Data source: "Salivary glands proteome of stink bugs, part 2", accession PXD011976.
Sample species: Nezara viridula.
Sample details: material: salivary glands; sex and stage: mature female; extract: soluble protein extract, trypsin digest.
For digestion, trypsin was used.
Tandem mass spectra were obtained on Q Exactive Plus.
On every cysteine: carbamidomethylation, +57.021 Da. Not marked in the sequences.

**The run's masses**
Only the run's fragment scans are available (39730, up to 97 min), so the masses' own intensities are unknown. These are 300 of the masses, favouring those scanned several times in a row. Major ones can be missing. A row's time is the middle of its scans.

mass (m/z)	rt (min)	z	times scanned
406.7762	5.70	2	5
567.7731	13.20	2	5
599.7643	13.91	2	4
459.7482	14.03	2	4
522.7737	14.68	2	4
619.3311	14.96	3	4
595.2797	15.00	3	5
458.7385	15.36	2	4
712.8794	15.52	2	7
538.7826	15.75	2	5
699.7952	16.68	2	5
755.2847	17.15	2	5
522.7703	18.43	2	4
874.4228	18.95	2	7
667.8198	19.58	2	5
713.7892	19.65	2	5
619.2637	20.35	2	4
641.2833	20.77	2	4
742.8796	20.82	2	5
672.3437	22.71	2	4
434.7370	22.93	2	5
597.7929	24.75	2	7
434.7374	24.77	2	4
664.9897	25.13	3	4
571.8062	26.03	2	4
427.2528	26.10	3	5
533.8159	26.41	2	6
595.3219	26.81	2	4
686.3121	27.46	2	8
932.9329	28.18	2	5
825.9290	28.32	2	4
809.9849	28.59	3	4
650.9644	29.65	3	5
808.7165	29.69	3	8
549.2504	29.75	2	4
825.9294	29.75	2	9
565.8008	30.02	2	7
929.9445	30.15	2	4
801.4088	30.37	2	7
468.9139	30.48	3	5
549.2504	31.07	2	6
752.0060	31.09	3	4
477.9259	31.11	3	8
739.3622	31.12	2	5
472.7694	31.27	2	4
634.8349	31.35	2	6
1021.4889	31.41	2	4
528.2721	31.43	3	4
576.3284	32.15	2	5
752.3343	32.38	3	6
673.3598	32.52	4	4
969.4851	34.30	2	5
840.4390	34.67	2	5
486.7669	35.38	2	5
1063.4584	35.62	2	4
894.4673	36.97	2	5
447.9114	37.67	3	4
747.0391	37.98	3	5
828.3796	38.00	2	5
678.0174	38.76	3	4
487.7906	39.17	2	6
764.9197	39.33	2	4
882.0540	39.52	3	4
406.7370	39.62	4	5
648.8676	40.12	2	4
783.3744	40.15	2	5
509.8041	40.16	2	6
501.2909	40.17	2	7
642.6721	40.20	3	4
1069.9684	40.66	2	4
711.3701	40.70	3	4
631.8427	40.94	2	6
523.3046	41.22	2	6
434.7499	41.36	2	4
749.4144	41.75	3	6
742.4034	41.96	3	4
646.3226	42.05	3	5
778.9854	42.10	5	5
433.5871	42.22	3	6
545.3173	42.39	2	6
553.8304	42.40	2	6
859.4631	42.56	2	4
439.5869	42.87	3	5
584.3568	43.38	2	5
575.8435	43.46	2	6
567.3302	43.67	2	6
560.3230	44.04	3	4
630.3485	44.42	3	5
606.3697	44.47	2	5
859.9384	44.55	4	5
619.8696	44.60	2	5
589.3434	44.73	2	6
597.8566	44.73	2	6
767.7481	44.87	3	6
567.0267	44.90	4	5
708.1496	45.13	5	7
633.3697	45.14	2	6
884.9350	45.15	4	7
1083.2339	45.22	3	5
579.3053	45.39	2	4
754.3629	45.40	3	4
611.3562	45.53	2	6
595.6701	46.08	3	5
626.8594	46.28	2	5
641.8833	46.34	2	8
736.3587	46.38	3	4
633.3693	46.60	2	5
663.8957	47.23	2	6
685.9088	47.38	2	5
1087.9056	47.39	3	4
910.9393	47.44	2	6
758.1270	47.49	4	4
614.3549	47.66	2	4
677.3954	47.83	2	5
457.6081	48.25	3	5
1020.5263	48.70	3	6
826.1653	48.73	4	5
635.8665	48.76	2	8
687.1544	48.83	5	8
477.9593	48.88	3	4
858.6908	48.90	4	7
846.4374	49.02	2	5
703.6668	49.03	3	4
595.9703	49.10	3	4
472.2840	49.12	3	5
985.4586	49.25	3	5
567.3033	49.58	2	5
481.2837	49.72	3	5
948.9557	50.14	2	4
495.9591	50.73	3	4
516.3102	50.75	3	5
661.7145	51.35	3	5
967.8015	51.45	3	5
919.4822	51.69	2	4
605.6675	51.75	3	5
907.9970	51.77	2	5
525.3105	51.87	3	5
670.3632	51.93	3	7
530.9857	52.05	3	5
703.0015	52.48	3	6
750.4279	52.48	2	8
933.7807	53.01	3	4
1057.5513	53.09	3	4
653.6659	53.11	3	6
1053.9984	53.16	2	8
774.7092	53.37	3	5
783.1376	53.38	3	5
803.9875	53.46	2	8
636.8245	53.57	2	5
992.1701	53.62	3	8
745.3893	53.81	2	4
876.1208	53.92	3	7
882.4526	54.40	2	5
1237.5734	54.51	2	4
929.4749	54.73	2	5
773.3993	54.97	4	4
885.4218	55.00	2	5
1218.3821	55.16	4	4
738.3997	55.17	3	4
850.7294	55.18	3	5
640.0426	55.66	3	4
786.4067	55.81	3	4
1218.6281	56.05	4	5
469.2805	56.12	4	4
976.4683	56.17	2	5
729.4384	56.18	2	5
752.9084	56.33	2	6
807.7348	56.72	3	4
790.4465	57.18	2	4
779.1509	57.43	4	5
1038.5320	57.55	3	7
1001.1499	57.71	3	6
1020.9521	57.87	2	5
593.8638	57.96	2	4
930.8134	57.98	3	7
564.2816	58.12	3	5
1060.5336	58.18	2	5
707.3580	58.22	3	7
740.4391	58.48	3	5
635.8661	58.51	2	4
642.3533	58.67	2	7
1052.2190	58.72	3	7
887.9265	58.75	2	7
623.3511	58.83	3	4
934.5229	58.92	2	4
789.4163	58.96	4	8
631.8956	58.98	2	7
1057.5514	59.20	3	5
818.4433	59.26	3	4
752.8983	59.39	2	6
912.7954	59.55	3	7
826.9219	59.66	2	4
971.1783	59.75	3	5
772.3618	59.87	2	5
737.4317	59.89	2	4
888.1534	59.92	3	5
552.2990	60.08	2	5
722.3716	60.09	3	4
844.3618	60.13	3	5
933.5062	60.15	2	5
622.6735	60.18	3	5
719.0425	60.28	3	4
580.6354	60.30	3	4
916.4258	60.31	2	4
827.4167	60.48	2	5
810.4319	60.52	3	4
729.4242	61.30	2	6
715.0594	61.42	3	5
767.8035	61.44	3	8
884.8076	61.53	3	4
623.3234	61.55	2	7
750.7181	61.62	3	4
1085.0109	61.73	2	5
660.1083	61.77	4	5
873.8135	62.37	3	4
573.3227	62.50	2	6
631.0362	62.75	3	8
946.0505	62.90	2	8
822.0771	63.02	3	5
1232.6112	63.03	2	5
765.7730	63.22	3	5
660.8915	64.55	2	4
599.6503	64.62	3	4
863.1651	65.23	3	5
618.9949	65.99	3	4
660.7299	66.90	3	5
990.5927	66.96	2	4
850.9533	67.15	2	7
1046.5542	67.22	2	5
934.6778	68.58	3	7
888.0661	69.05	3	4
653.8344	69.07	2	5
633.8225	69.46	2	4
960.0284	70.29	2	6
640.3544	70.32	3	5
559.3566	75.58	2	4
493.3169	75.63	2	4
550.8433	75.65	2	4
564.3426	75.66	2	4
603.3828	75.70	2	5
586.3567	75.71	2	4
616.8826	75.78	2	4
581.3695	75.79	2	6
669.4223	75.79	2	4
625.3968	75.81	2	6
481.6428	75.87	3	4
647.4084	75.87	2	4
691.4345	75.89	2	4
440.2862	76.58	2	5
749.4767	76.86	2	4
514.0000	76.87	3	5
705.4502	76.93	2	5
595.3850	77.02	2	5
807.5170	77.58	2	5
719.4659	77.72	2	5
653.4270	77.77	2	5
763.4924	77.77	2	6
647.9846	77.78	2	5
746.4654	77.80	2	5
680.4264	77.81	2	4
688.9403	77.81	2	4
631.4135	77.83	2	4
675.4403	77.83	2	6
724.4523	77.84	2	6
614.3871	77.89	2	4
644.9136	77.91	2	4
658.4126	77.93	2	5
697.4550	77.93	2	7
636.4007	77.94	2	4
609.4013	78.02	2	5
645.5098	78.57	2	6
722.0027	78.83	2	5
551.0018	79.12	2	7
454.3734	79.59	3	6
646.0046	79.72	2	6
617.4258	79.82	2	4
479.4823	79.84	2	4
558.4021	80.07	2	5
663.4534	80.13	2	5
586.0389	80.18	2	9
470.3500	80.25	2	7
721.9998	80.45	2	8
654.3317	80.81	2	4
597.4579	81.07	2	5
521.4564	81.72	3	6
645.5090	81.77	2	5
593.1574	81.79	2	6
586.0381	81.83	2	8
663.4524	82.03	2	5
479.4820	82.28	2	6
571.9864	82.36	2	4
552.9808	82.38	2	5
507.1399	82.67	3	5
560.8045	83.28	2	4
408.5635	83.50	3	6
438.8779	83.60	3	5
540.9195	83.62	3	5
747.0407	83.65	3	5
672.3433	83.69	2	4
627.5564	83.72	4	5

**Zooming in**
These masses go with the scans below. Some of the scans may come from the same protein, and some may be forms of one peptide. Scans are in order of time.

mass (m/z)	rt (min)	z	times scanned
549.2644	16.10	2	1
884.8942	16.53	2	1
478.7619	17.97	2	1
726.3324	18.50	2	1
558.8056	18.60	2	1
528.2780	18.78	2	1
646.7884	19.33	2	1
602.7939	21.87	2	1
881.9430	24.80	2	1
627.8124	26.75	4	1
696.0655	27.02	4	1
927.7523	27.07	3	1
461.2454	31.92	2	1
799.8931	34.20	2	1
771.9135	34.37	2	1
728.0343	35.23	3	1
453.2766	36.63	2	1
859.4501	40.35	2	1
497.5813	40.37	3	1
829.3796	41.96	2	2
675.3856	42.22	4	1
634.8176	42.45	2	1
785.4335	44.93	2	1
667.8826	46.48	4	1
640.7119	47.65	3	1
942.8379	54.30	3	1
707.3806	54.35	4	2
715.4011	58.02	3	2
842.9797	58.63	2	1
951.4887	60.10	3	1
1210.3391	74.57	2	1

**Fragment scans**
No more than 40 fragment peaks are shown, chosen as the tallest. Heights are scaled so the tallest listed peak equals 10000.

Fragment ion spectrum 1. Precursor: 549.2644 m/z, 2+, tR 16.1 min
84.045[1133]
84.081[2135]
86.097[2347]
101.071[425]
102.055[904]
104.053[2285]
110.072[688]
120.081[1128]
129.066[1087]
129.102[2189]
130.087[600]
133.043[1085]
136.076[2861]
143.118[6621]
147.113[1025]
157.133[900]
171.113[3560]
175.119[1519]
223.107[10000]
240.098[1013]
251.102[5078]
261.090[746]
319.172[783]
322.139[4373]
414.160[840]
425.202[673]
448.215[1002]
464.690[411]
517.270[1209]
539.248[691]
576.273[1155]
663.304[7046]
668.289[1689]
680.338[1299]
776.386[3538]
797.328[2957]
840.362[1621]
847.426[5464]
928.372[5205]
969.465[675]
Ranked matches:
1) SYALSQESGR 0.99
Annotated peaks:
223.107 a2
663.304 y6
847.426 y8
251.102 b2
322.139 b3
776.386 y7
136.076 imm. Y
86.097 imm. L/I
175.119 y1
576.273 y5
84.045 imm. E-H2O
448.215 y4
102.055 imm. E
319.172 y3
101.071 imm. Q
Probable co-eluting peptide: AVMEENYDK, charge 2, m/z 549.74; its peaks: y1 147.113, b2 171.113, y3 425.202, y4 539.248, y5 668.289, y6 797.328, y7 928.372

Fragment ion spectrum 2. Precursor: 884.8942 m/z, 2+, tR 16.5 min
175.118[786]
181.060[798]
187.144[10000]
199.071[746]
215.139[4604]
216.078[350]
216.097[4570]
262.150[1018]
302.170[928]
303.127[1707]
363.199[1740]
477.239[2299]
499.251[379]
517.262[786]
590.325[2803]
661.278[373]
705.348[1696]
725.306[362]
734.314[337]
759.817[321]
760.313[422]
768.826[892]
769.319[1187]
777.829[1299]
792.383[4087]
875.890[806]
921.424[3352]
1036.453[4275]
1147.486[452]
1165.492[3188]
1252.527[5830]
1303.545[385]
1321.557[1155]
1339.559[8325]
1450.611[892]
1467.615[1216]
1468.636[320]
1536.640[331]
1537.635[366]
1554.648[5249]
Ranked matches:
1) TISQSSEDESDLNTSR 0.99
Annotated peaks:
187.144 a2
1339.559 y12
1252.527 y11
1554.648 y14
215.139 b2
216.097 SQ internal
1036.453 y9
792.383 y7
921.424 y8
1165.492 y10
590.325 y5
477.239 y4
363.199 y3
303.127 SQS internal
705.348 y6
777.829 y14++
1467.615 y13
769.319 y14-NH3++
1321.557 y12-H2O
262.150 y2
302.170 b3
768.826 y14-H2O++
875.890 precursor-H2O++
175.118 y1
517.262 b5
1147.486 y10-H2O
499.251 b5-H2O
661.278 y12-H2O++
1537.635 y14-NH3
725.306 y13-H2O++
734.314 y13++
1536.640 y14-H2O

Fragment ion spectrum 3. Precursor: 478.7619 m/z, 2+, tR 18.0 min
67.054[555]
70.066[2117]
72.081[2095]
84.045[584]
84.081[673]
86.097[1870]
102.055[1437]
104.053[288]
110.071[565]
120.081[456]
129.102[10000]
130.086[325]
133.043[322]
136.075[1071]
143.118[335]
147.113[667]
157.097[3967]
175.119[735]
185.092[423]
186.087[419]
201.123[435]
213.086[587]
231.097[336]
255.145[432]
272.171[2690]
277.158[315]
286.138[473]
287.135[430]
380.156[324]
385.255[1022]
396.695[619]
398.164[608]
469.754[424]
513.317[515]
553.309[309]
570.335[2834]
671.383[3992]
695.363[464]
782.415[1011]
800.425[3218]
Ranked matches:
1) GVETGQLPR 0.99
Annotated peaks:
129.102 a2
671.383 y6
157.097 b2
800.425 y7
570.335 y5
272.171 y2
70.066 imm. P
72.081 imm. V
86.097 imm. L/I
102.055 imm. E
385.255 y3
175.119 y1
213.086 ET-H2O internal
84.045 imm. E-H2O
513.317 y4
286.138 b3
255.145 y2-NH3
287.135 TGQ internal
469.754 precursor-H2O++
186.087 GQ internal
231.097 ET internal
277.158 y5-NH3++
553.309 y5-NH3

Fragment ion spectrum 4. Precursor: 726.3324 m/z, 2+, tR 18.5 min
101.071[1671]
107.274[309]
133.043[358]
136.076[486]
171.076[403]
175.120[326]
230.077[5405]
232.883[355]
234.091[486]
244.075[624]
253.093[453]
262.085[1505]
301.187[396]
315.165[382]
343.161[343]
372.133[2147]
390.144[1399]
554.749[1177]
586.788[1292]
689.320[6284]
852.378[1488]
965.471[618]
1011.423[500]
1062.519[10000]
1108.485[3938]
Ranked matches:
1) CTQPLYPSNESR 0.99
Annotated peaks:
1062.519 y9
689.320 y6
372.133 b3-H2O
101.071 imm. Q
262.085 b2
852.378 y7
390.144 b3
586.788 y10-H2O++
244.075 b2-H2O
965.471 y8
136.076 imm. Y
234.091 a2
133.043 a1
175.120 y1

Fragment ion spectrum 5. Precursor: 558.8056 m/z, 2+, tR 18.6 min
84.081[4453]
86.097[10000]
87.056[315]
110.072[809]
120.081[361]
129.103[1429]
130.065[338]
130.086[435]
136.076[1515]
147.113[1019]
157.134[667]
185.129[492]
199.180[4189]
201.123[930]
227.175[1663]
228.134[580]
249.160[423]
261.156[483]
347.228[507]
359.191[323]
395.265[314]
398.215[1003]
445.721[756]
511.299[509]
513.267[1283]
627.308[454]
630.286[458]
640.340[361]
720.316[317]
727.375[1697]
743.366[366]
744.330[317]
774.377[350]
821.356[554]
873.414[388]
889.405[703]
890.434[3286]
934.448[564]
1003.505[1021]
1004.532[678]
Ranked matches:
1) ILYSELHNK 0.99
Annotated peaks:
86.097 imm. L/I
84.081 imm. K-NH3
199.180 a2
890.434 y7
727.375 y6
227.175 b2
136.076 imm. Y
129.103 y1-H2O
147.113 y1
398.215 y3
110.072 imm. H
445.721 y7++
511.299 y4
261.156 y2
130.086 y1-NH3
873.414 y7-NH3
640.340 y5
87.056 imm. N
Probable co-eluting peptide: INDFNPGPDK, charge 2, m/z 558.77; its peaks: b2 228.134, y3 359.191, y5 513.267, y6 627.308, y7 774.377, y8 889.405

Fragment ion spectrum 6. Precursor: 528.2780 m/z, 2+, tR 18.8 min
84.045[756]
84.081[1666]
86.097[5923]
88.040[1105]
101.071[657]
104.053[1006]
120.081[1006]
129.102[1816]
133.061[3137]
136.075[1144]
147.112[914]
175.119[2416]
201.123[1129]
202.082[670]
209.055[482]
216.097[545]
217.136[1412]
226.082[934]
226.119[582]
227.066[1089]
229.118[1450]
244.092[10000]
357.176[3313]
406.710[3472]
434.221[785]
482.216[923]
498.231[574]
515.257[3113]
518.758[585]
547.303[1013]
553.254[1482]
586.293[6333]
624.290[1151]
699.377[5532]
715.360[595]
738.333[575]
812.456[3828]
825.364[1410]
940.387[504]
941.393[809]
Ranked matches:
1) DQLIAPQDR 0.99
Annotated peaks:
244.092 b2
586.293 y5
86.097 imm. L/I
699.377 y6
812.456 y7
357.176 b3
515.257 y4
175.119 y1
88.040 a1
227.066 b2-NH3
226.082 b2-H2O
84.045 imm. Q-NH3
101.071 imm. Q
226.119 PQ internal
498.231 y4-NH3
216.097 a2

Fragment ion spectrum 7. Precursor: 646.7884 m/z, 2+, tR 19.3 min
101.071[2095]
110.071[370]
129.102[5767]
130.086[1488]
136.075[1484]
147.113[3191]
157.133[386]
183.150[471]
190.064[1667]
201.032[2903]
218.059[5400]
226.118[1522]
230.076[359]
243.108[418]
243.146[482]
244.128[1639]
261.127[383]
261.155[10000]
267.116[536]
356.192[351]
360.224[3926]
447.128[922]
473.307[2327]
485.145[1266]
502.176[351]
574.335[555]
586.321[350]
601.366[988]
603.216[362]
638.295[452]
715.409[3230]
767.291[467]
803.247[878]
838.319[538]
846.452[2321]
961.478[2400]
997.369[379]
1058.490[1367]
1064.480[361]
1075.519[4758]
Ranked matches:
1) GCNDMNQLVNK 0.99
Annotated peaks:
261.155 y2
129.102 y1-H2O
218.059 b2
1075.519 y9
360.224 y3
715.409 y6
147.113 y1
961.478 y8
473.307 y4
846.452 y7
101.071 imm. Q
190.064 a2
244.128 y2-NH3
130.086 y1-NH3
1058.490 y9-NH3
601.366 y5
447.128 b4
803.247 b7-NH3
243.146 y2-H2O
243.108 NQ internal
230.076 ND internal
356.192 NQL internal

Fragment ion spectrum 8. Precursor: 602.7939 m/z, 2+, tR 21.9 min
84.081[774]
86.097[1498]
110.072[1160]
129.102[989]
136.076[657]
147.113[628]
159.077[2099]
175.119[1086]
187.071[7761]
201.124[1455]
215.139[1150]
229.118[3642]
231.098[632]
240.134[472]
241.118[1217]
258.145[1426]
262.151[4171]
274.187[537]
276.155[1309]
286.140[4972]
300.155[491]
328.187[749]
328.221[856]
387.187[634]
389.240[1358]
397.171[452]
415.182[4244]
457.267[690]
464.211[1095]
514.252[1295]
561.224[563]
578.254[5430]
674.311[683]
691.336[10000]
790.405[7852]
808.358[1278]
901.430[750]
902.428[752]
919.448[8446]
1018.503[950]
Ranked matches:
1) DAVEVLNSDSR 0.99
Annotated peaks:
691.336 y6
919.448 y8
790.405 y7
187.071 b2
578.254 y5
286.140 b3
415.182 b4
262.151 y2
229.118 VE internal
159.077 a2
86.097 imm. L/I
201.124 VE-CO internal
258.145 a3
514.252 b5
464.211 y4
175.119 y1
902.428 y8-NH3
901.430 y8-H2O
328.187 VEV internal
674.311 y6-NH3
387.187 a4
561.224 y5-NH3
300.155 AVE internal
397.171 b4-H2O

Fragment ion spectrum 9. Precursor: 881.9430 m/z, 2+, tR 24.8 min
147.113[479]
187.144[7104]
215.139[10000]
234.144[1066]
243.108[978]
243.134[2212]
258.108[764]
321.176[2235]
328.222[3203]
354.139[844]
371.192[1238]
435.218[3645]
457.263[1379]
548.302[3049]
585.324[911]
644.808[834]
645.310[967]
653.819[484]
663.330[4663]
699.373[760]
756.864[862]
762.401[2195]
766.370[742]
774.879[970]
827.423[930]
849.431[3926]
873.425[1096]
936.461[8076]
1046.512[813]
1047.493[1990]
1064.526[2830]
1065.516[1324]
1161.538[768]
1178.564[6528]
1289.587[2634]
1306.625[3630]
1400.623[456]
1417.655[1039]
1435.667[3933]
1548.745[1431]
Ranked matches:
1) TLLEQNQSSVDLNSSK 0.99
Annotated peaks:
215.139 b2
936.461 y9
187.144 a2
1178.564 y11
663.330 y6
1435.667 y13
849.431 y8
435.218 y4
1306.625 y12
328.222 b3
548.302 y5
1064.526 y10
1289.587 y12-NH3
321.176 y3
243.134 LE internal
762.401 y7
1047.493 y10-NH3
1548.745 y14
457.263 b4
371.192 LEQ internal
873.425 precursor-NH3++
234.144 y2
1417.655 y13-H2O
243.108 QN internal
774.879 y14++
645.310 y12-H2O++ 13C
827.423 b7
585.324 b5
644.808 y12-H2O++
1046.512 y10-H2O
1161.538 y11-NH3
258.108 EQ internal
699.373 b6
766.370 y14-NH3++
653.819 y12++
147.113 y1

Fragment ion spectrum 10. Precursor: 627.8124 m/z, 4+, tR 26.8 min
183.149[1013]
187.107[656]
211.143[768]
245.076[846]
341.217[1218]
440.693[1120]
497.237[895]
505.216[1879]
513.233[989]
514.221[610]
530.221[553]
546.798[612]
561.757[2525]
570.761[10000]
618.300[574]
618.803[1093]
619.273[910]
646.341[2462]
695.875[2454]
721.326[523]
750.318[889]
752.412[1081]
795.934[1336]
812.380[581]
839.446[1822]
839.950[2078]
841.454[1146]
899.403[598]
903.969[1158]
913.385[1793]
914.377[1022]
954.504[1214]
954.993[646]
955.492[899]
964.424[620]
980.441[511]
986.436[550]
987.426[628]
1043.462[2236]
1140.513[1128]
Ranked matches:
1) VSNNDATESSLVAEHLSAQHSAIK 0.90
Annotated peaks:
646.341 y12++
695.875 y13++
839.950 y16++ 13C
839.446 y16++
795.934 y15++
954.504 y18++
903.969 y17++
841.454 y8
752.412 y14++
187.107 b2
530.221 b5
Probable co-eluting peptide: IPGSSGELHDEL, charge 2, m/z 627.30; its peaks: b2 211.143, y4 513.233, y7 812.380, y9 986.436, y10 1043.462, y11 1140.513

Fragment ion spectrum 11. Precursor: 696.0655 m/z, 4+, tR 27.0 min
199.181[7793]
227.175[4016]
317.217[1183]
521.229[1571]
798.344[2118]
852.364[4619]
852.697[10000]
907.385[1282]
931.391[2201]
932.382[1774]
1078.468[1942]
Ranked matches:
1) ILYDNSGRPSGEADVEFSCHDDAVK 0.60
Annotated peaks:
852.697 y23+++ 13C
199.181 a2
852.364 y23+++
227.175 b2
931.391 y8
1078.468 y9
317.217 y3

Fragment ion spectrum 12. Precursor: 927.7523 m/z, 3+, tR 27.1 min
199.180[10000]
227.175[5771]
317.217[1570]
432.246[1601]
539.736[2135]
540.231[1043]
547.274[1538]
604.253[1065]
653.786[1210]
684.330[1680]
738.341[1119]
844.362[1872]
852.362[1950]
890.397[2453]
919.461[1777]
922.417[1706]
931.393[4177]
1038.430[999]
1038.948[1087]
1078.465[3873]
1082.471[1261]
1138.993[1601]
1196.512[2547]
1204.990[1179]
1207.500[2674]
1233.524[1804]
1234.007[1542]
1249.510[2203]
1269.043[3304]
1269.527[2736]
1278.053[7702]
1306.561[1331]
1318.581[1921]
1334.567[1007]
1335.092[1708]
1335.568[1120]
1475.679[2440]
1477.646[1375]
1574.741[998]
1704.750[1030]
Ranked matches:
1) ILYDNSGRPSGEADVEFSCHDDAVK 0.99
Annotated peaks:
199.180 a2
1278.053 y23++
227.175 b2
931.393 y8
1078.465 y9
1269.043 y23-H2O++
1269.527 y23-NH3++
1207.500 y10
1196.512 y22++
1475.679 b14
539.736 y9++
852.362 y23+++
844.362 y7
919.461 b8
684.330 y6
432.246 y4
1138.993 y21++
317.217 y3
547.274 y5
1306.561 y11
653.786 y11++
738.341 b14++
604.253 y10++
1334.567 y24++
1574.741 b15

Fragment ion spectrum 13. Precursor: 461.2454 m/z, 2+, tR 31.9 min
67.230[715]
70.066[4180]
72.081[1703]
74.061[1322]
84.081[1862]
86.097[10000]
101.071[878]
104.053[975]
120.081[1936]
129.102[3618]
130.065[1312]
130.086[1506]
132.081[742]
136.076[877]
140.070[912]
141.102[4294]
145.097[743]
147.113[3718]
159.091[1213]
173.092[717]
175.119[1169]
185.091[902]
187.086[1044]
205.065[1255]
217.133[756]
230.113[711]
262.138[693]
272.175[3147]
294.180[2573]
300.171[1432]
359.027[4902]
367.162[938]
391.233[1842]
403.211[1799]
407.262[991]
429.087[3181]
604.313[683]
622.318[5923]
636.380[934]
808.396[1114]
Ranked matches:
1) LWSGSPFK 0.99
Annotated peaks:
86.097 imm. L/I
622.318 y6
70.066 imm. P
147.113 y1
129.102 y1-H2O
272.175 a2
294.180 y2
120.081 imm. F
84.081 imm. K-NH3
391.233 y3
130.086 y1-NH3
300.171 b2
159.091 imm. W
808.396 y7
185.091 SP internal
604.313 y6-H2O

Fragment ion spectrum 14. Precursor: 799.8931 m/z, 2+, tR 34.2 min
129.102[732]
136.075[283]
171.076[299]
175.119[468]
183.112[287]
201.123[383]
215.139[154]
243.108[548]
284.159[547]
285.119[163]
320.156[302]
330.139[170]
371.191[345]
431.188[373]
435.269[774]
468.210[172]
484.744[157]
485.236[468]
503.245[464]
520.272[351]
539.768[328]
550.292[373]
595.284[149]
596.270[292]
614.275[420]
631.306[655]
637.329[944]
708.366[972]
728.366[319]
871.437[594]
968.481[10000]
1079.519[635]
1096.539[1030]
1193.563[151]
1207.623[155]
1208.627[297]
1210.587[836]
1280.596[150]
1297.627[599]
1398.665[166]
Ranked matches:
1) LSTSNQPYASDFLR 0.99
Annotated peaks:
968.481 y8
1096.539 y9
708.366 y6
637.329 y5
1210.587 y10
435.269 y3
631.306 b6
1079.519 y9-NH3
1297.627 y11
871.437 y7
243.108 NQ internal
284.159 b3-H2O
175.119 y1
485.236 b5-H2O
503.245 b5
614.275 b6-NH3
201.123 b2
550.292 y4
431.188 TSNQ internal
371.191 b4-H2O
539.768 y9-H2O++
183.112 b2-H2O
136.075 imm. Y
330.139 SNQ internal
1398.665 y12
484.744 y8++
1193.563 y10-NH3
1280.596 y11-NH3

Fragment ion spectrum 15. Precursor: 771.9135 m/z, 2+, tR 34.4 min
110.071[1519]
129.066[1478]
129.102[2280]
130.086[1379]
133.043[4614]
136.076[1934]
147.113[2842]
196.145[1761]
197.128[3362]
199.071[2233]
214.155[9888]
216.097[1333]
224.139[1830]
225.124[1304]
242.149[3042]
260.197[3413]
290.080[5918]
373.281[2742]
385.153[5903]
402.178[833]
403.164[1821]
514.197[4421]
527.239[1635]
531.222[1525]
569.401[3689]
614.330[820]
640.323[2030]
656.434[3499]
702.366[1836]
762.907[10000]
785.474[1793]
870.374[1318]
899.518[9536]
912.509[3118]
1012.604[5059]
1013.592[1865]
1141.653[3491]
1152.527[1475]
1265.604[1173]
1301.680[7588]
Ranked matches:
1) QICEINESPVLLK 0.99
Annotated peaks:
762.907 precursor-H2O++
214.155 a2
899.518 y8
1301.680 y11
290.080 CE internal
385.153 b3-NH3
1012.604 y9
133.043 imm. C(cam)
514.197 b4-NH3
569.401 y5
656.434 y6
1141.653 y10
260.197 y2
197.128 PV internal
242.149 b2
147.113 y1
373.281 y3
129.102 y1-H2O
224.139 b2-H2O
403.164 ICE internal
785.474 y7
531.222 b4
1152.527 b10-H2O
130.086 y1-NH3
870.374 b7-NH3
225.124 b2-NH3
402.178 b3

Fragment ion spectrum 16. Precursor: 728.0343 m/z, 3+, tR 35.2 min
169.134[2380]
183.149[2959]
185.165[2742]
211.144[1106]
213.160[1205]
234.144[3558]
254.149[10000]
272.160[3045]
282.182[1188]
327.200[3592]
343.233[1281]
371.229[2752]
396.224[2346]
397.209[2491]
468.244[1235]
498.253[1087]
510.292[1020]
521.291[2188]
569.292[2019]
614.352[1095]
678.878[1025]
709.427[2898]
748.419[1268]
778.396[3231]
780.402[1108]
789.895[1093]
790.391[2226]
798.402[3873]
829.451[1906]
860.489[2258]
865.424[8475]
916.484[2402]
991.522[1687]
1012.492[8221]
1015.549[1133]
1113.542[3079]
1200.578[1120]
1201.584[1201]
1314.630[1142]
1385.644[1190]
Ranked matches:
1) ASLVSEPLANSTFSEQTSVSK 0.99
Annotated peaks:
254.149 b3-H2O
865.424 y8
1012.492 y9
798.402 y15++
234.144 y2
778.396 y7
1113.542 y10
272.160 b3
183.149 PL-CO internal
371.229 b4
396.224 PLAN internal
521.291 y5
569.292 b6-H2O
343.233 a4
1201.584 y11 13C
1385.644 y13
282.182 PLA internal
1314.630 y12
1200.578 y11
211.144 PL internal
789.895 y15-NH3++
Probable co-eluting peptide: IVNIVSGALNNAAAK, charge 2, m/z 727.92; its peaks: b2 213.160, b3 327.200, y9 829.451, y10 916.484, y11 1015.549

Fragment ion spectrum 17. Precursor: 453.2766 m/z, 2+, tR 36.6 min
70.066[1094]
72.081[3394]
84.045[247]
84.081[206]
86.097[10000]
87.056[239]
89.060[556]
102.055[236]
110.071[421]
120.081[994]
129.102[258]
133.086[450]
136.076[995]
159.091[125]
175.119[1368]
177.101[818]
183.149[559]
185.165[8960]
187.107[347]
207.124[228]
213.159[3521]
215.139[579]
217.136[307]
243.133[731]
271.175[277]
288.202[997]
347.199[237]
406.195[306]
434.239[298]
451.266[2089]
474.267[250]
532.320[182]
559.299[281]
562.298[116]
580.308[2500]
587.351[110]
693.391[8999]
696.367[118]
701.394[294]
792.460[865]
Ranked matches:
1) LVLEYLR 0.99
Annotated peaks:
86.097 imm. L/I
693.391 y5
185.165 a2
213.159 b2
72.081 imm. V
580.308 y4
451.266 y3
175.119 y1
288.202 y2
136.076 imm. Y
792.460 y6
243.133 LE internal
215.139 LE-CO internal
406.195 LEY internal
434.239 y3-NH3
271.175 y2-NH3
84.045 imm. E-H2O
347.199 y5++
102.055 imm. E
562.298 y4-H2O

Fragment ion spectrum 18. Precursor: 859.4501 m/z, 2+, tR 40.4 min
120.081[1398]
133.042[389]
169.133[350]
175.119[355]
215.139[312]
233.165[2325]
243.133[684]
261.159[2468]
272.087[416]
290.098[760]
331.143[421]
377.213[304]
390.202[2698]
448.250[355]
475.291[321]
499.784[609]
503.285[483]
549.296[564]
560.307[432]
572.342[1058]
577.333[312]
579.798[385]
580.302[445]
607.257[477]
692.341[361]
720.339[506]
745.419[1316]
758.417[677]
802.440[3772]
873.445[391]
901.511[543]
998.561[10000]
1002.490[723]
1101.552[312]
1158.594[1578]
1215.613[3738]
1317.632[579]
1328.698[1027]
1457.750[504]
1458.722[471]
Ranked matches:
1) FLELGCPVGPVTATTR 0.99
Annotated peaks:
998.561 y10
802.440 y8
1215.613 y12
390.202 b3
261.159 b2
233.165 a2
1158.594 y11
120.081 imm. F
745.419 y7
1328.698 y13
243.133 LE internal
499.784 y10++
549.296 y5
901.511 y9
720.339 b6
1457.750 y14
503.285 b4
580.302 y11++ 13C
560.307 b5
331.143 LGC internal
133.042 imm. C(cam)
579.798 y11++
692.341 a6
175.119 y1
448.250 y4
475.291 a4
215.139 LE-CO internal
377.213 y3

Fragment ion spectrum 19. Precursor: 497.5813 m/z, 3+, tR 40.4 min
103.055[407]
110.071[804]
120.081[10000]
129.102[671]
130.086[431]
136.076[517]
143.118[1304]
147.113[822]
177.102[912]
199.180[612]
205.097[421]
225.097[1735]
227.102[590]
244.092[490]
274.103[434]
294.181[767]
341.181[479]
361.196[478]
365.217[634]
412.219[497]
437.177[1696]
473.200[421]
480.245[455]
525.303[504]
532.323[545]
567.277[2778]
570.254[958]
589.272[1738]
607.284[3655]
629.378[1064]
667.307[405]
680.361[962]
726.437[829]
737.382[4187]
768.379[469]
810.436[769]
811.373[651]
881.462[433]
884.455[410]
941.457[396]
Ranked matches:
1) HSPDLGFGLSDAFK 0.99
Annotated peaks:
120.081 imm. F
737.382 y7
607.284 b6
567.277 y5
589.272 b6-H2O
225.097 b2
437.177 b4
680.361 y6
177.102 GF-CO internal
147.113 y1
110.071 imm. H
294.181 y2
129.102 y1-H2O
811.373 b8
365.217 y3
480.245 y4
274.103 SDA internal
130.086 y1-NH3
205.097 GF internal
884.455 y8
Probable co-eluting peptide: DPYPPPPPPPFLR, charge 3, m/z 497.27; its peaks: b4 473.200, y4 532.323, b5 570.254, y5 629.378, b6 667.307

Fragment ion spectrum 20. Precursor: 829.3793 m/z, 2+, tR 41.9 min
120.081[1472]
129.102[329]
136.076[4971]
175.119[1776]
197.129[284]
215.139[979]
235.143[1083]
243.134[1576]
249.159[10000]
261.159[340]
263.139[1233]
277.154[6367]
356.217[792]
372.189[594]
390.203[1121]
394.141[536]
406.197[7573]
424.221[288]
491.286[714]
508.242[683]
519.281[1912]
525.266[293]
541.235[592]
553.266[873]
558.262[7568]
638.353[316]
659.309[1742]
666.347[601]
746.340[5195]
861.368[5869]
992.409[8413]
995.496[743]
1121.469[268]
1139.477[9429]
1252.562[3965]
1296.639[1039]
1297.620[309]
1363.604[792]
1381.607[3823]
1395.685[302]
Ranked matches:
1) YIELFMDSTPGGGDR 0.99
Annotated peaks:
249.159 a2
1139.477 y11
992.409 y10
406.197 b3
558.262 y6
277.154 b2
861.368 y9
746.340 y8
136.076 imm. Y
1252.562 y12
1381.607 y13
519.281 b4
175.119 y1
659.309 y7
243.134 IE internal
120.081 imm. F
390.203 ELF internal
215.139 IE-CO internal
356.217 IEL internal
1363.604 y13-H2O
491.286 a4
666.347 b5
372.189 ELF-H2O internal
541.235 y6-NH3
394.141 FMD internal
261.159 LF internal
638.353 a5
1121.469 y11-H2O

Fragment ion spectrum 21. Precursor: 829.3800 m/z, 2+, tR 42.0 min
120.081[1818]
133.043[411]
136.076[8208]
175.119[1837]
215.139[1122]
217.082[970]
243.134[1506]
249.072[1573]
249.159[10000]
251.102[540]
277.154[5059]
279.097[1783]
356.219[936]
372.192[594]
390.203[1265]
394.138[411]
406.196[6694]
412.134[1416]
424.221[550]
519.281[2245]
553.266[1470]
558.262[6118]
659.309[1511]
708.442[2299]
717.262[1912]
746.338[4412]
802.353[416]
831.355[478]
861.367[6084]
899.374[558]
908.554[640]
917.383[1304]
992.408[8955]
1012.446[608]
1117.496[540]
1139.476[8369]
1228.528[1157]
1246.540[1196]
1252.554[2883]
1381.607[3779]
Same precursor as scan 20 and at about the same time. The peaks in common include scan 20's y6, y7, y8, y9, y10, y11, y12 and y13.
Ranked matches:
1) YIELFMDSTPGGGDR 0.99
Annotated peaks:
249.159 a2
992.408 y10
1139.476 y11
136.076 imm. Y
406.196 b3
558.262 y6
861.367 y9
277.154 b2
746.338 y8
1381.607 y13
1252.554 y12
519.281 b4
175.119 y1
120.081 imm. F
659.309 y7
243.134 IE internal
390.203 ELF internal
215.139 IE-CO internal
356.219 IEL internal
372.192 ELF-H2O internal

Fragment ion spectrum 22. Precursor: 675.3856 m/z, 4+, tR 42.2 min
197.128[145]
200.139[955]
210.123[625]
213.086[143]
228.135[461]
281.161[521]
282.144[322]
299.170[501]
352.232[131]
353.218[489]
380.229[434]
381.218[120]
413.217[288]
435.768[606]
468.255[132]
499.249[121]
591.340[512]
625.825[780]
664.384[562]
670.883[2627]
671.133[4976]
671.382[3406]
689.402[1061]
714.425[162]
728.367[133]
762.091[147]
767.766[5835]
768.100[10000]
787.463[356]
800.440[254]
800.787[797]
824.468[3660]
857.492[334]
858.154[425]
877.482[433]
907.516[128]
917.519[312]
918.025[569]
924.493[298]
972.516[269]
Ranked matches:
1) QVAVPVDRPYPVPVPVDRPVPVFR 0.90
Annotated peaks:
768.100 y20+++ 13C
767.766 y20+++
671.133 precursor-NH3++++
824.468 y22+++
671.382 precursor-NH3++++ 13C
670.883 precursor-H2O++++
689.402 y12++
200.139 a2
800.787 y21+++
210.123 b2-H2O
435.768 y7++
918.025 y16++ 13C
281.161 b3-H2O
591.340 y10++
299.170 b3
228.135 b2
380.229 b4-H2O
787.463 y14++
857.492 b16++
282.144 b3-NH3
917.519 y16++
714.425 y6
197.128 VP internal
728.367 PVDRPY internal
468.255 PVDR internal

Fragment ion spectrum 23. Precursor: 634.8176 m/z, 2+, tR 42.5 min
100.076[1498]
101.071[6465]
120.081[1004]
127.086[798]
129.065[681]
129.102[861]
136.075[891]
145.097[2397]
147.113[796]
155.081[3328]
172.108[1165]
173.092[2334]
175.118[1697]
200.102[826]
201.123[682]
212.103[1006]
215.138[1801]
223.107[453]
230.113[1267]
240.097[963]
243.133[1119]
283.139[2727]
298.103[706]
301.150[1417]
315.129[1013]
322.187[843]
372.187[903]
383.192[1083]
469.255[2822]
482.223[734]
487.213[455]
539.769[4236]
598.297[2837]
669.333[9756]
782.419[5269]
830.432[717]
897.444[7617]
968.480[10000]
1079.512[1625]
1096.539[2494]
Ranked matches:
1) ATQADIAEFFR 0.99
Annotated peaks:
968.480 y8
669.333 y5
897.444 y7
101.071 imm. Q
782.419 y6
539.769 y9-H2O++
155.081 b2-H2O
598.297 y4
469.255 y3
283.139 b3-H2O
1096.539 y9
145.097 a2
173.092 b2
175.118 y1
1079.512 y9-NH3
301.150 b3
230.113 TQ internal
172.108 QA-CO internal
315.129 QAD internal
212.103 TQ-H2O internal
120.081 imm. F
372.187 b4
322.187 y2
200.102 QA internal
487.213 b5

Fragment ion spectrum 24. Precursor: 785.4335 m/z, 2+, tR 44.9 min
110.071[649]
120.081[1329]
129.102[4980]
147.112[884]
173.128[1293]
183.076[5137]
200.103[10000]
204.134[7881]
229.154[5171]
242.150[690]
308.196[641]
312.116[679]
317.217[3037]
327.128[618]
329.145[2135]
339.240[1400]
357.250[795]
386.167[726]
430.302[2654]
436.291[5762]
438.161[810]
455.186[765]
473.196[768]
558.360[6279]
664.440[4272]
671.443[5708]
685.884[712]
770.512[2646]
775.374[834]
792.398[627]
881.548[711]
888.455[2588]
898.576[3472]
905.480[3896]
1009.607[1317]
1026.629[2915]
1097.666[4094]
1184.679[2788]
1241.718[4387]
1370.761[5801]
Ranked matches:
1) AQEGSAQQVIGALIGK 0.99
Annotated peaks:
200.103 b2
204.134 y2
558.360 y6
1370.761 y14
671.443 y7
183.076 b2-NH3
129.102 y1-H2O
1241.718 y13
1097.666 y11
898.576 y9
317.217 y3
1026.629 y10
430.302 y4
770.512 y8
329.145 b3
1009.607 y10-NH3
147.112 y1
473.196 b5
455.186 b5-H2O
386.167 b4
685.884 y14++
881.548 y9-NH3
242.150 IGA internal
312.116 b3-NH3

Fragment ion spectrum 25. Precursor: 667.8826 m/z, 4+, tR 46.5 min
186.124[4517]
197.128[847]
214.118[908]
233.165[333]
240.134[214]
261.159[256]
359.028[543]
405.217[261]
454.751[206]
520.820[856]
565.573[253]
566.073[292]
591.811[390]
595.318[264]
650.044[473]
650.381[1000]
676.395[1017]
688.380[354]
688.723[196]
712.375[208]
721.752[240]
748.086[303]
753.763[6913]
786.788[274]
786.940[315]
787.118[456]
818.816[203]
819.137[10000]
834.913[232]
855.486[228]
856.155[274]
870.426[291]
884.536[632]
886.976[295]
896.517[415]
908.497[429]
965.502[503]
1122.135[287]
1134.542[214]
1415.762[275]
Ranked matches:
1) NVPVPVDRPFPVPVDRPVAVPVFR 0.90
Annotated peaks:
819.137 y22+++
753.763 y20+++
186.124 a2
676.395 y12++
650.381 y17+++ 13C
214.118 b2
520.820 y9++
197.128 VP internal
884.536 y8
650.044 y17+++
787.118 y21+++ 13C
896.517 y16++
786.788 y21+++
712.375 PVDRPF internal

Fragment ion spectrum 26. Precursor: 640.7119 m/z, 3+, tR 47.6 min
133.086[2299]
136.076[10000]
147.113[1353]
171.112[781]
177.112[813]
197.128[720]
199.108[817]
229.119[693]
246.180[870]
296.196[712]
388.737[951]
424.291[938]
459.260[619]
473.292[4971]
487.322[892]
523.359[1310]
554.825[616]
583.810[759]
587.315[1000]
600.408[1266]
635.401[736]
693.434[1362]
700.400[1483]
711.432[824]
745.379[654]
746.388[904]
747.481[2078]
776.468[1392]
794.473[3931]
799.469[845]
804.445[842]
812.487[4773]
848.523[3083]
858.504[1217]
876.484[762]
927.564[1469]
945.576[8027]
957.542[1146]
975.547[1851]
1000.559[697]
Ranked matches:
1) KPVVVSTTYPTFLQLVK 0.99
Annotated peaks:
136.076 imm. Y
945.576 y8
473.292 y8++
812.487 b8
794.473 b8-H2O
848.523 y7
747.481 y6
975.547 b9
700.400 PTFLQL internal
927.564 y8-H2O
693.434 b7-H2O
147.113 y1
523.359 b5
600.408 y5
957.542 b9-H2O
587.315 PTFLQ internal
424.291 b4
487.322 y4
246.180 y2
711.432 b7
199.108 PT internal
171.112 PT-CO internal
197.128 PV internal
296.196 PVV internal
459.260 PTFL internal
554.825 y9++

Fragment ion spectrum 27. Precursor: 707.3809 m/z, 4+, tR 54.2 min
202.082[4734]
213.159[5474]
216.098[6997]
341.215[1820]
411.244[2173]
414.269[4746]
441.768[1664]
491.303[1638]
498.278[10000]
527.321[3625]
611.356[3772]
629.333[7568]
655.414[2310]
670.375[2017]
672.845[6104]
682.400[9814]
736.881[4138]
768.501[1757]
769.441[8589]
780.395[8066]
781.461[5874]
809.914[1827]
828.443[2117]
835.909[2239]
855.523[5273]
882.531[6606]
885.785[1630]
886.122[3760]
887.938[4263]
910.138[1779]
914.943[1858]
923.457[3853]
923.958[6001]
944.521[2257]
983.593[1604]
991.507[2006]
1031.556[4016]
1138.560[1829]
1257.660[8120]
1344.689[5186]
Ranked matches:
1) LVSNIIEIVASQSQSPESYVAISHVR 0.99
Annotated peaks:
498.278 y4
682.400 y6
769.441 b7
1257.660 y11
780.395 y14++
629.333 y11++
216.098 SQ internal
882.531 b8
672.845 y12++
923.958 y17++ 13C
781.461 y7
213.159 b2
1344.689 y12
202.082 SN internal
887.938 y16++
736.881 y13++
1031.556 y9
923.457 y17++
611.356 y5
527.321 b5
944.521 y8
835.909 y15-NH3++
411.244 y3
914.943 y17-NH3++

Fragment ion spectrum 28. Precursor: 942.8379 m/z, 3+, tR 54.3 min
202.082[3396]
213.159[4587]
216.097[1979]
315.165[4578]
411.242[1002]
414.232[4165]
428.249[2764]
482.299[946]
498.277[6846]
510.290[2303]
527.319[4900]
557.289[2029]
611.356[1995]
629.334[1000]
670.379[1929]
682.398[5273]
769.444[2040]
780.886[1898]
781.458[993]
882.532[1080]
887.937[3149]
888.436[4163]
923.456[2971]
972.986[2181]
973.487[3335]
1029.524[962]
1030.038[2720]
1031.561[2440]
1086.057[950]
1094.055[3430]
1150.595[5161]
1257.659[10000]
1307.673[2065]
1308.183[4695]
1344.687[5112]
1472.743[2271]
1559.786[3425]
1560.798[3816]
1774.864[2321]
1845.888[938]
Same neutral mass as scan 27, in a different charge state and at about the same time. The peaks in common include that scan's y6, y7, y9, y11, y11++, y12, y16++ and y17++.
Ranked matches:
1) LVSNIIEIVASQSQSPESYVAISHVR 0.99
Annotated peaks:
1257.659 y11
498.277 y4
682.398 y6
1150.595 y21++
1344.687 y12
527.319 b5
1308.183 y24++ 13C
213.159 b2
315.165 SNI internal
414.232 b4
888.436 y16++ 13C
1560.798 y14 13C
1094.055 y20++
1559.786 y14
202.082 SN internal
973.487 y18++ 13C
887.937 y16++
923.456 y17++
428.249 SNII internal
1031.561 y9
1774.864 y16
510.290 b5-NH3
1472.743 y13
972.986 y18++
1307.673 y24++
769.444 b7
611.356 y5
216.097 SQ internal
882.532 b8
411.242 y3
629.334 y11++
781.458 y7
1029.524 y19++
1845.888 y17

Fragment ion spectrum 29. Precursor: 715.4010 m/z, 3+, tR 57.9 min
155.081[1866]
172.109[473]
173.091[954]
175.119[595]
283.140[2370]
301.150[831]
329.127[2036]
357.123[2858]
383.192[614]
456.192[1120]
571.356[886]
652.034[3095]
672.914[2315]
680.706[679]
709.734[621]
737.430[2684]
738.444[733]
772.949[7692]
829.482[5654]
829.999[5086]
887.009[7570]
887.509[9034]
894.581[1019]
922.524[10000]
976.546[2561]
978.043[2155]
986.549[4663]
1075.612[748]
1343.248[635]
Against scan 23, the neutral mass is about 875.56 Da heavier. Shared peaks include scan 23's b2, b3 and y1.
Ranked matches:
1) ATQADIAEFFRPIIPVSIR 0.99
Annotated peaks:
922.524 y16++
887.509 y15++ 13C
772.949 y13++
887.009 y15++
829.482 y14++
986.549 y17++
737.430 y12++
976.546 b18-H2O++
283.140 b3-H2O
672.914 y11++
978.043 y17-NH3++
155.081 b2-H2O
894.581 y8
173.091 b2
571.356 y5
301.150 b3
709.734 precursor-NH3+++
175.119 y1

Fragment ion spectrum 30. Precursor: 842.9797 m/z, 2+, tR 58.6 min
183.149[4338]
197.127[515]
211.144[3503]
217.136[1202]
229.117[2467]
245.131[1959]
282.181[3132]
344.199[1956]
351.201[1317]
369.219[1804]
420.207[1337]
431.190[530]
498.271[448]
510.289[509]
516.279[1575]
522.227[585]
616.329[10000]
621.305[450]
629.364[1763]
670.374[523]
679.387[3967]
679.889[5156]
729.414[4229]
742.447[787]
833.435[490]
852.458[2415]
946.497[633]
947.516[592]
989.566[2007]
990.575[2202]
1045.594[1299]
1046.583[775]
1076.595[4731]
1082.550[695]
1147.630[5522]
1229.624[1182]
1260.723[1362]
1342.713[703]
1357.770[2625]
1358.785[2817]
Ranked matches:
1) LDVPLASFIIPVEGSK 0.99
Annotated peaks:
616.329 y6
1147.630 y11
679.889 y13++ 13C
1076.595 y10
183.149 PL-CO internal
729.414 y7
679.387 y13++
211.144 PL internal
282.181 PLA internal
1357.770 y13
229.117 b2
990.575 y9 13C
989.566 y9
629.364 PLASFI internal
516.279 PLASF internal
1260.723 y12
420.207 y4
670.374 y13-H2O++
197.127 VP internal
Probable co-eluting peptide: MLVLFETPGGYAIFK, charge 2, m/z 843.45; its peaks: b2 245.131, b3 344.199, y8 852.458, y10 1082.550, y11 1229.624

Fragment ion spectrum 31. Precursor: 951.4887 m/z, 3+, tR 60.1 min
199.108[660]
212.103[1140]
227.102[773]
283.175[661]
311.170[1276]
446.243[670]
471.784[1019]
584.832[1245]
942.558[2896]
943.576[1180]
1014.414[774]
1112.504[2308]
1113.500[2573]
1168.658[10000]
Ranked matches:
1) VMEFYDDLVPNVYVPEPSVTNAILK 0.60
Annotated peaks:
1168.658 y11
942.558 y9
1113.500 b9 13C
1112.504 b9
311.170 VPN internal
584.832 y11++
212.103 PN internal
471.784 y9++
227.102 PE internal
199.108 PE-CO internal

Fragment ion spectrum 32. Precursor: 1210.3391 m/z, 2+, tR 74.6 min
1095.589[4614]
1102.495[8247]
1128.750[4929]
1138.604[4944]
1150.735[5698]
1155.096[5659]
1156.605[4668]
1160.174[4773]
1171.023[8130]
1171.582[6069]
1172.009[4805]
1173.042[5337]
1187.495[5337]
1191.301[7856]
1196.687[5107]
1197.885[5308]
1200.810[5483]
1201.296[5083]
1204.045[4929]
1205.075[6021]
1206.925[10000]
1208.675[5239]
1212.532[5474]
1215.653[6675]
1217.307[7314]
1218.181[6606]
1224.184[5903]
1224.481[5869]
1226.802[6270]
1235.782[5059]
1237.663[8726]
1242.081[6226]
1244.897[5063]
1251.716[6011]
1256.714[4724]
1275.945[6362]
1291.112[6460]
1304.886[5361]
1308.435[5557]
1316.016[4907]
Ranked matches: not identified

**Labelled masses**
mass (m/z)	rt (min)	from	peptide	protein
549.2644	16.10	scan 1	SYALSQESGR	Small ribosomal subunit protein mS39 (A0A9P0HKX5)
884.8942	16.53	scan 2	TISQSSEDESDLNTSR	LEM domain-containing protein (A0A9P0E5D8)
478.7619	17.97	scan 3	GVETGQLPR	COP9 signalosome complex subunit 6 (A0A9P0HRF7)
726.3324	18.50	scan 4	CTQPLYPSNESR	LEM domain-containing protein (A0A9P0E5D8)
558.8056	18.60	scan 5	ILYSELHNK	LEM domain-containing protein (A0A9P0E5D8)
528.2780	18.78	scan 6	DQLIAPQDR	LEM domain-containing protein (A0A9P0E5D8)
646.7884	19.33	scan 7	GCNDMNQLVNK	COP9 signalosome complex subunit 6 (A0A9P0HRF7)
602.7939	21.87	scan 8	DAVEVLNSDSR	LEM domain-containing protein (A0A9P0E5D8)
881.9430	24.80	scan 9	TLLEQNQSSVDLNSSK	LEM domain-containing protein (A0A9P0E5D8)
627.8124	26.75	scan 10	VSNNDATESSLVAEHLSAQHSAIK	COP9 signalosome complex subunit 6 (A0A9P0HRF7)
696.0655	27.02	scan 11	ILYDNSGRPSGEADVEFSCHDDAVK (uncertain)	RRM domain-containing protein (A0A9P0HPG4), if the peptide is right
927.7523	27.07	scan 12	ILYDNSGRPSGEADVEFSCHDDAVK	RRM domain-containing protein (A0A9P0HPG4)
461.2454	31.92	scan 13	LWSGSPFK	Heparan-alpha-glucosaminide N-acetyltransferase (A0A9P0HND3)
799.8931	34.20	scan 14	LSTSNQPYASDFLR	LEM domain-containing protein (A0A9P0E5D8)
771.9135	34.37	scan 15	QICEINESPVLLK	COP9 signalosome complex subunit 6 (A0A9P0HRF7)
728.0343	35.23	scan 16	ASLVSEPLANSTFSEQTSVSK	LEM domain-containing protein (A0A9P0E5D8)
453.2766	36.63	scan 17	LVLEYLR	COP9 signalosome complex subunit 6 (A0A9P0HRF7)
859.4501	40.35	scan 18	FLELGCPVGPVTATTR	LEM domain-containing protein (A0A9P0E5D8)
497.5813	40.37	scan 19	HSPDLGFGLSDAFK	LEM domain-containing protein (A0A9P0E5D8)
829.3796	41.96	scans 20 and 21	YIELFMDSTPGGGDR	RRM domain-containing protein (A0A9P0HPG4)
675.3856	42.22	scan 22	QVAVPVDRPYPVPVPVDRPVPVFR	Uncharacterized protein (A0A9P0EE33)
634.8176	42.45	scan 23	ATQADIAEFFR	RRM domain-containing protein (A0A9P0HPG4)
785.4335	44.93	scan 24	AQEGSAQQVIGALIGK	COP9 signalosome complex subunit 6 (A0A9P0HRF7)
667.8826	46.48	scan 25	NVPVPVDRPFPVPVDRPVAVPVFR	Uncharacterized protein (A0A9P0EE33)
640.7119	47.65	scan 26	KPVVVSTTYPTFLQLVK	Heparan-alpha-glucosaminide N-acetyltransferase (A0A9P0HND3)
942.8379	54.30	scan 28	LVSNIIEIVASQSQSPESYVAISHVR	LEM domain-containing protein (A0A9P0E5D8)
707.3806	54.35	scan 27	LVSNIIEIVASQSQSPESYVAISHVR	LEM domain-containing protein (A0A9P0E5D8)
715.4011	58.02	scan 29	ATQADIAEFFRPIIPVSIR	RRM domain-containing protein (A0A9P0HPG4)
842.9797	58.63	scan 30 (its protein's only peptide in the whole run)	LDVPLASFIIPVEGSK	Regucalcin (A0A9P0GY83) (rests on one peptide)
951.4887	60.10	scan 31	VMEFYDDLVPNVYVPEPSVTNAILK (uncertain)	Small ribosomal subunit protein mS39 (A0A9P0HKX5), if the peptide is right
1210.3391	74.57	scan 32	unknown	-

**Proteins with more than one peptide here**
- Scans 2, 4, 5, 6, 8, 9, 14, 16, 18, 19, 27 and 28: 11 peptides of LEM domain-containing protein (NEZAVI_LOCUS1404, A0A9P0E5D8). These scans cover residues 18-33, 42-57, 62-77, 102-122, 199-212, 230-243, 390-398, 519-553, 562-572 and 720-731 of its 735 residues.
- Scans 3, 7, 10, 15, 17 and 24: 6 peptides of COP9 signalosome complex subunit 6 (NEZAVI_LOCUS14402, A0A9P0HRF7). These scans cover residues 45-60, 126-138, 191-214, 222-237 and 283-293 of its 312 residues.
- Scans 12, 20, 21, 23 and 29: 4 peptides of RRM domain-containing protein (NEZAVI_LOCUS13566, A0A9P0HPG4). These scans cover residues 358-401 and 414-428 of its 451 residues. Scan 11 may belong here too.
- Scans 13 and 26: 2 peptides of Heparan-alpha-glucosaminide N-acetyltransferase (NEZAVI_LOCUS13985, A0A9P0HND3). These scans cover residues 74-90 and 533-540 of its 602 residues.
- Scans 22 and 25: 2 peptides of Uncharacterized protein (NEZAVI_LOCUS2999, A0A9P0EE33). These scans cover residues 175-222 of its 384 residues.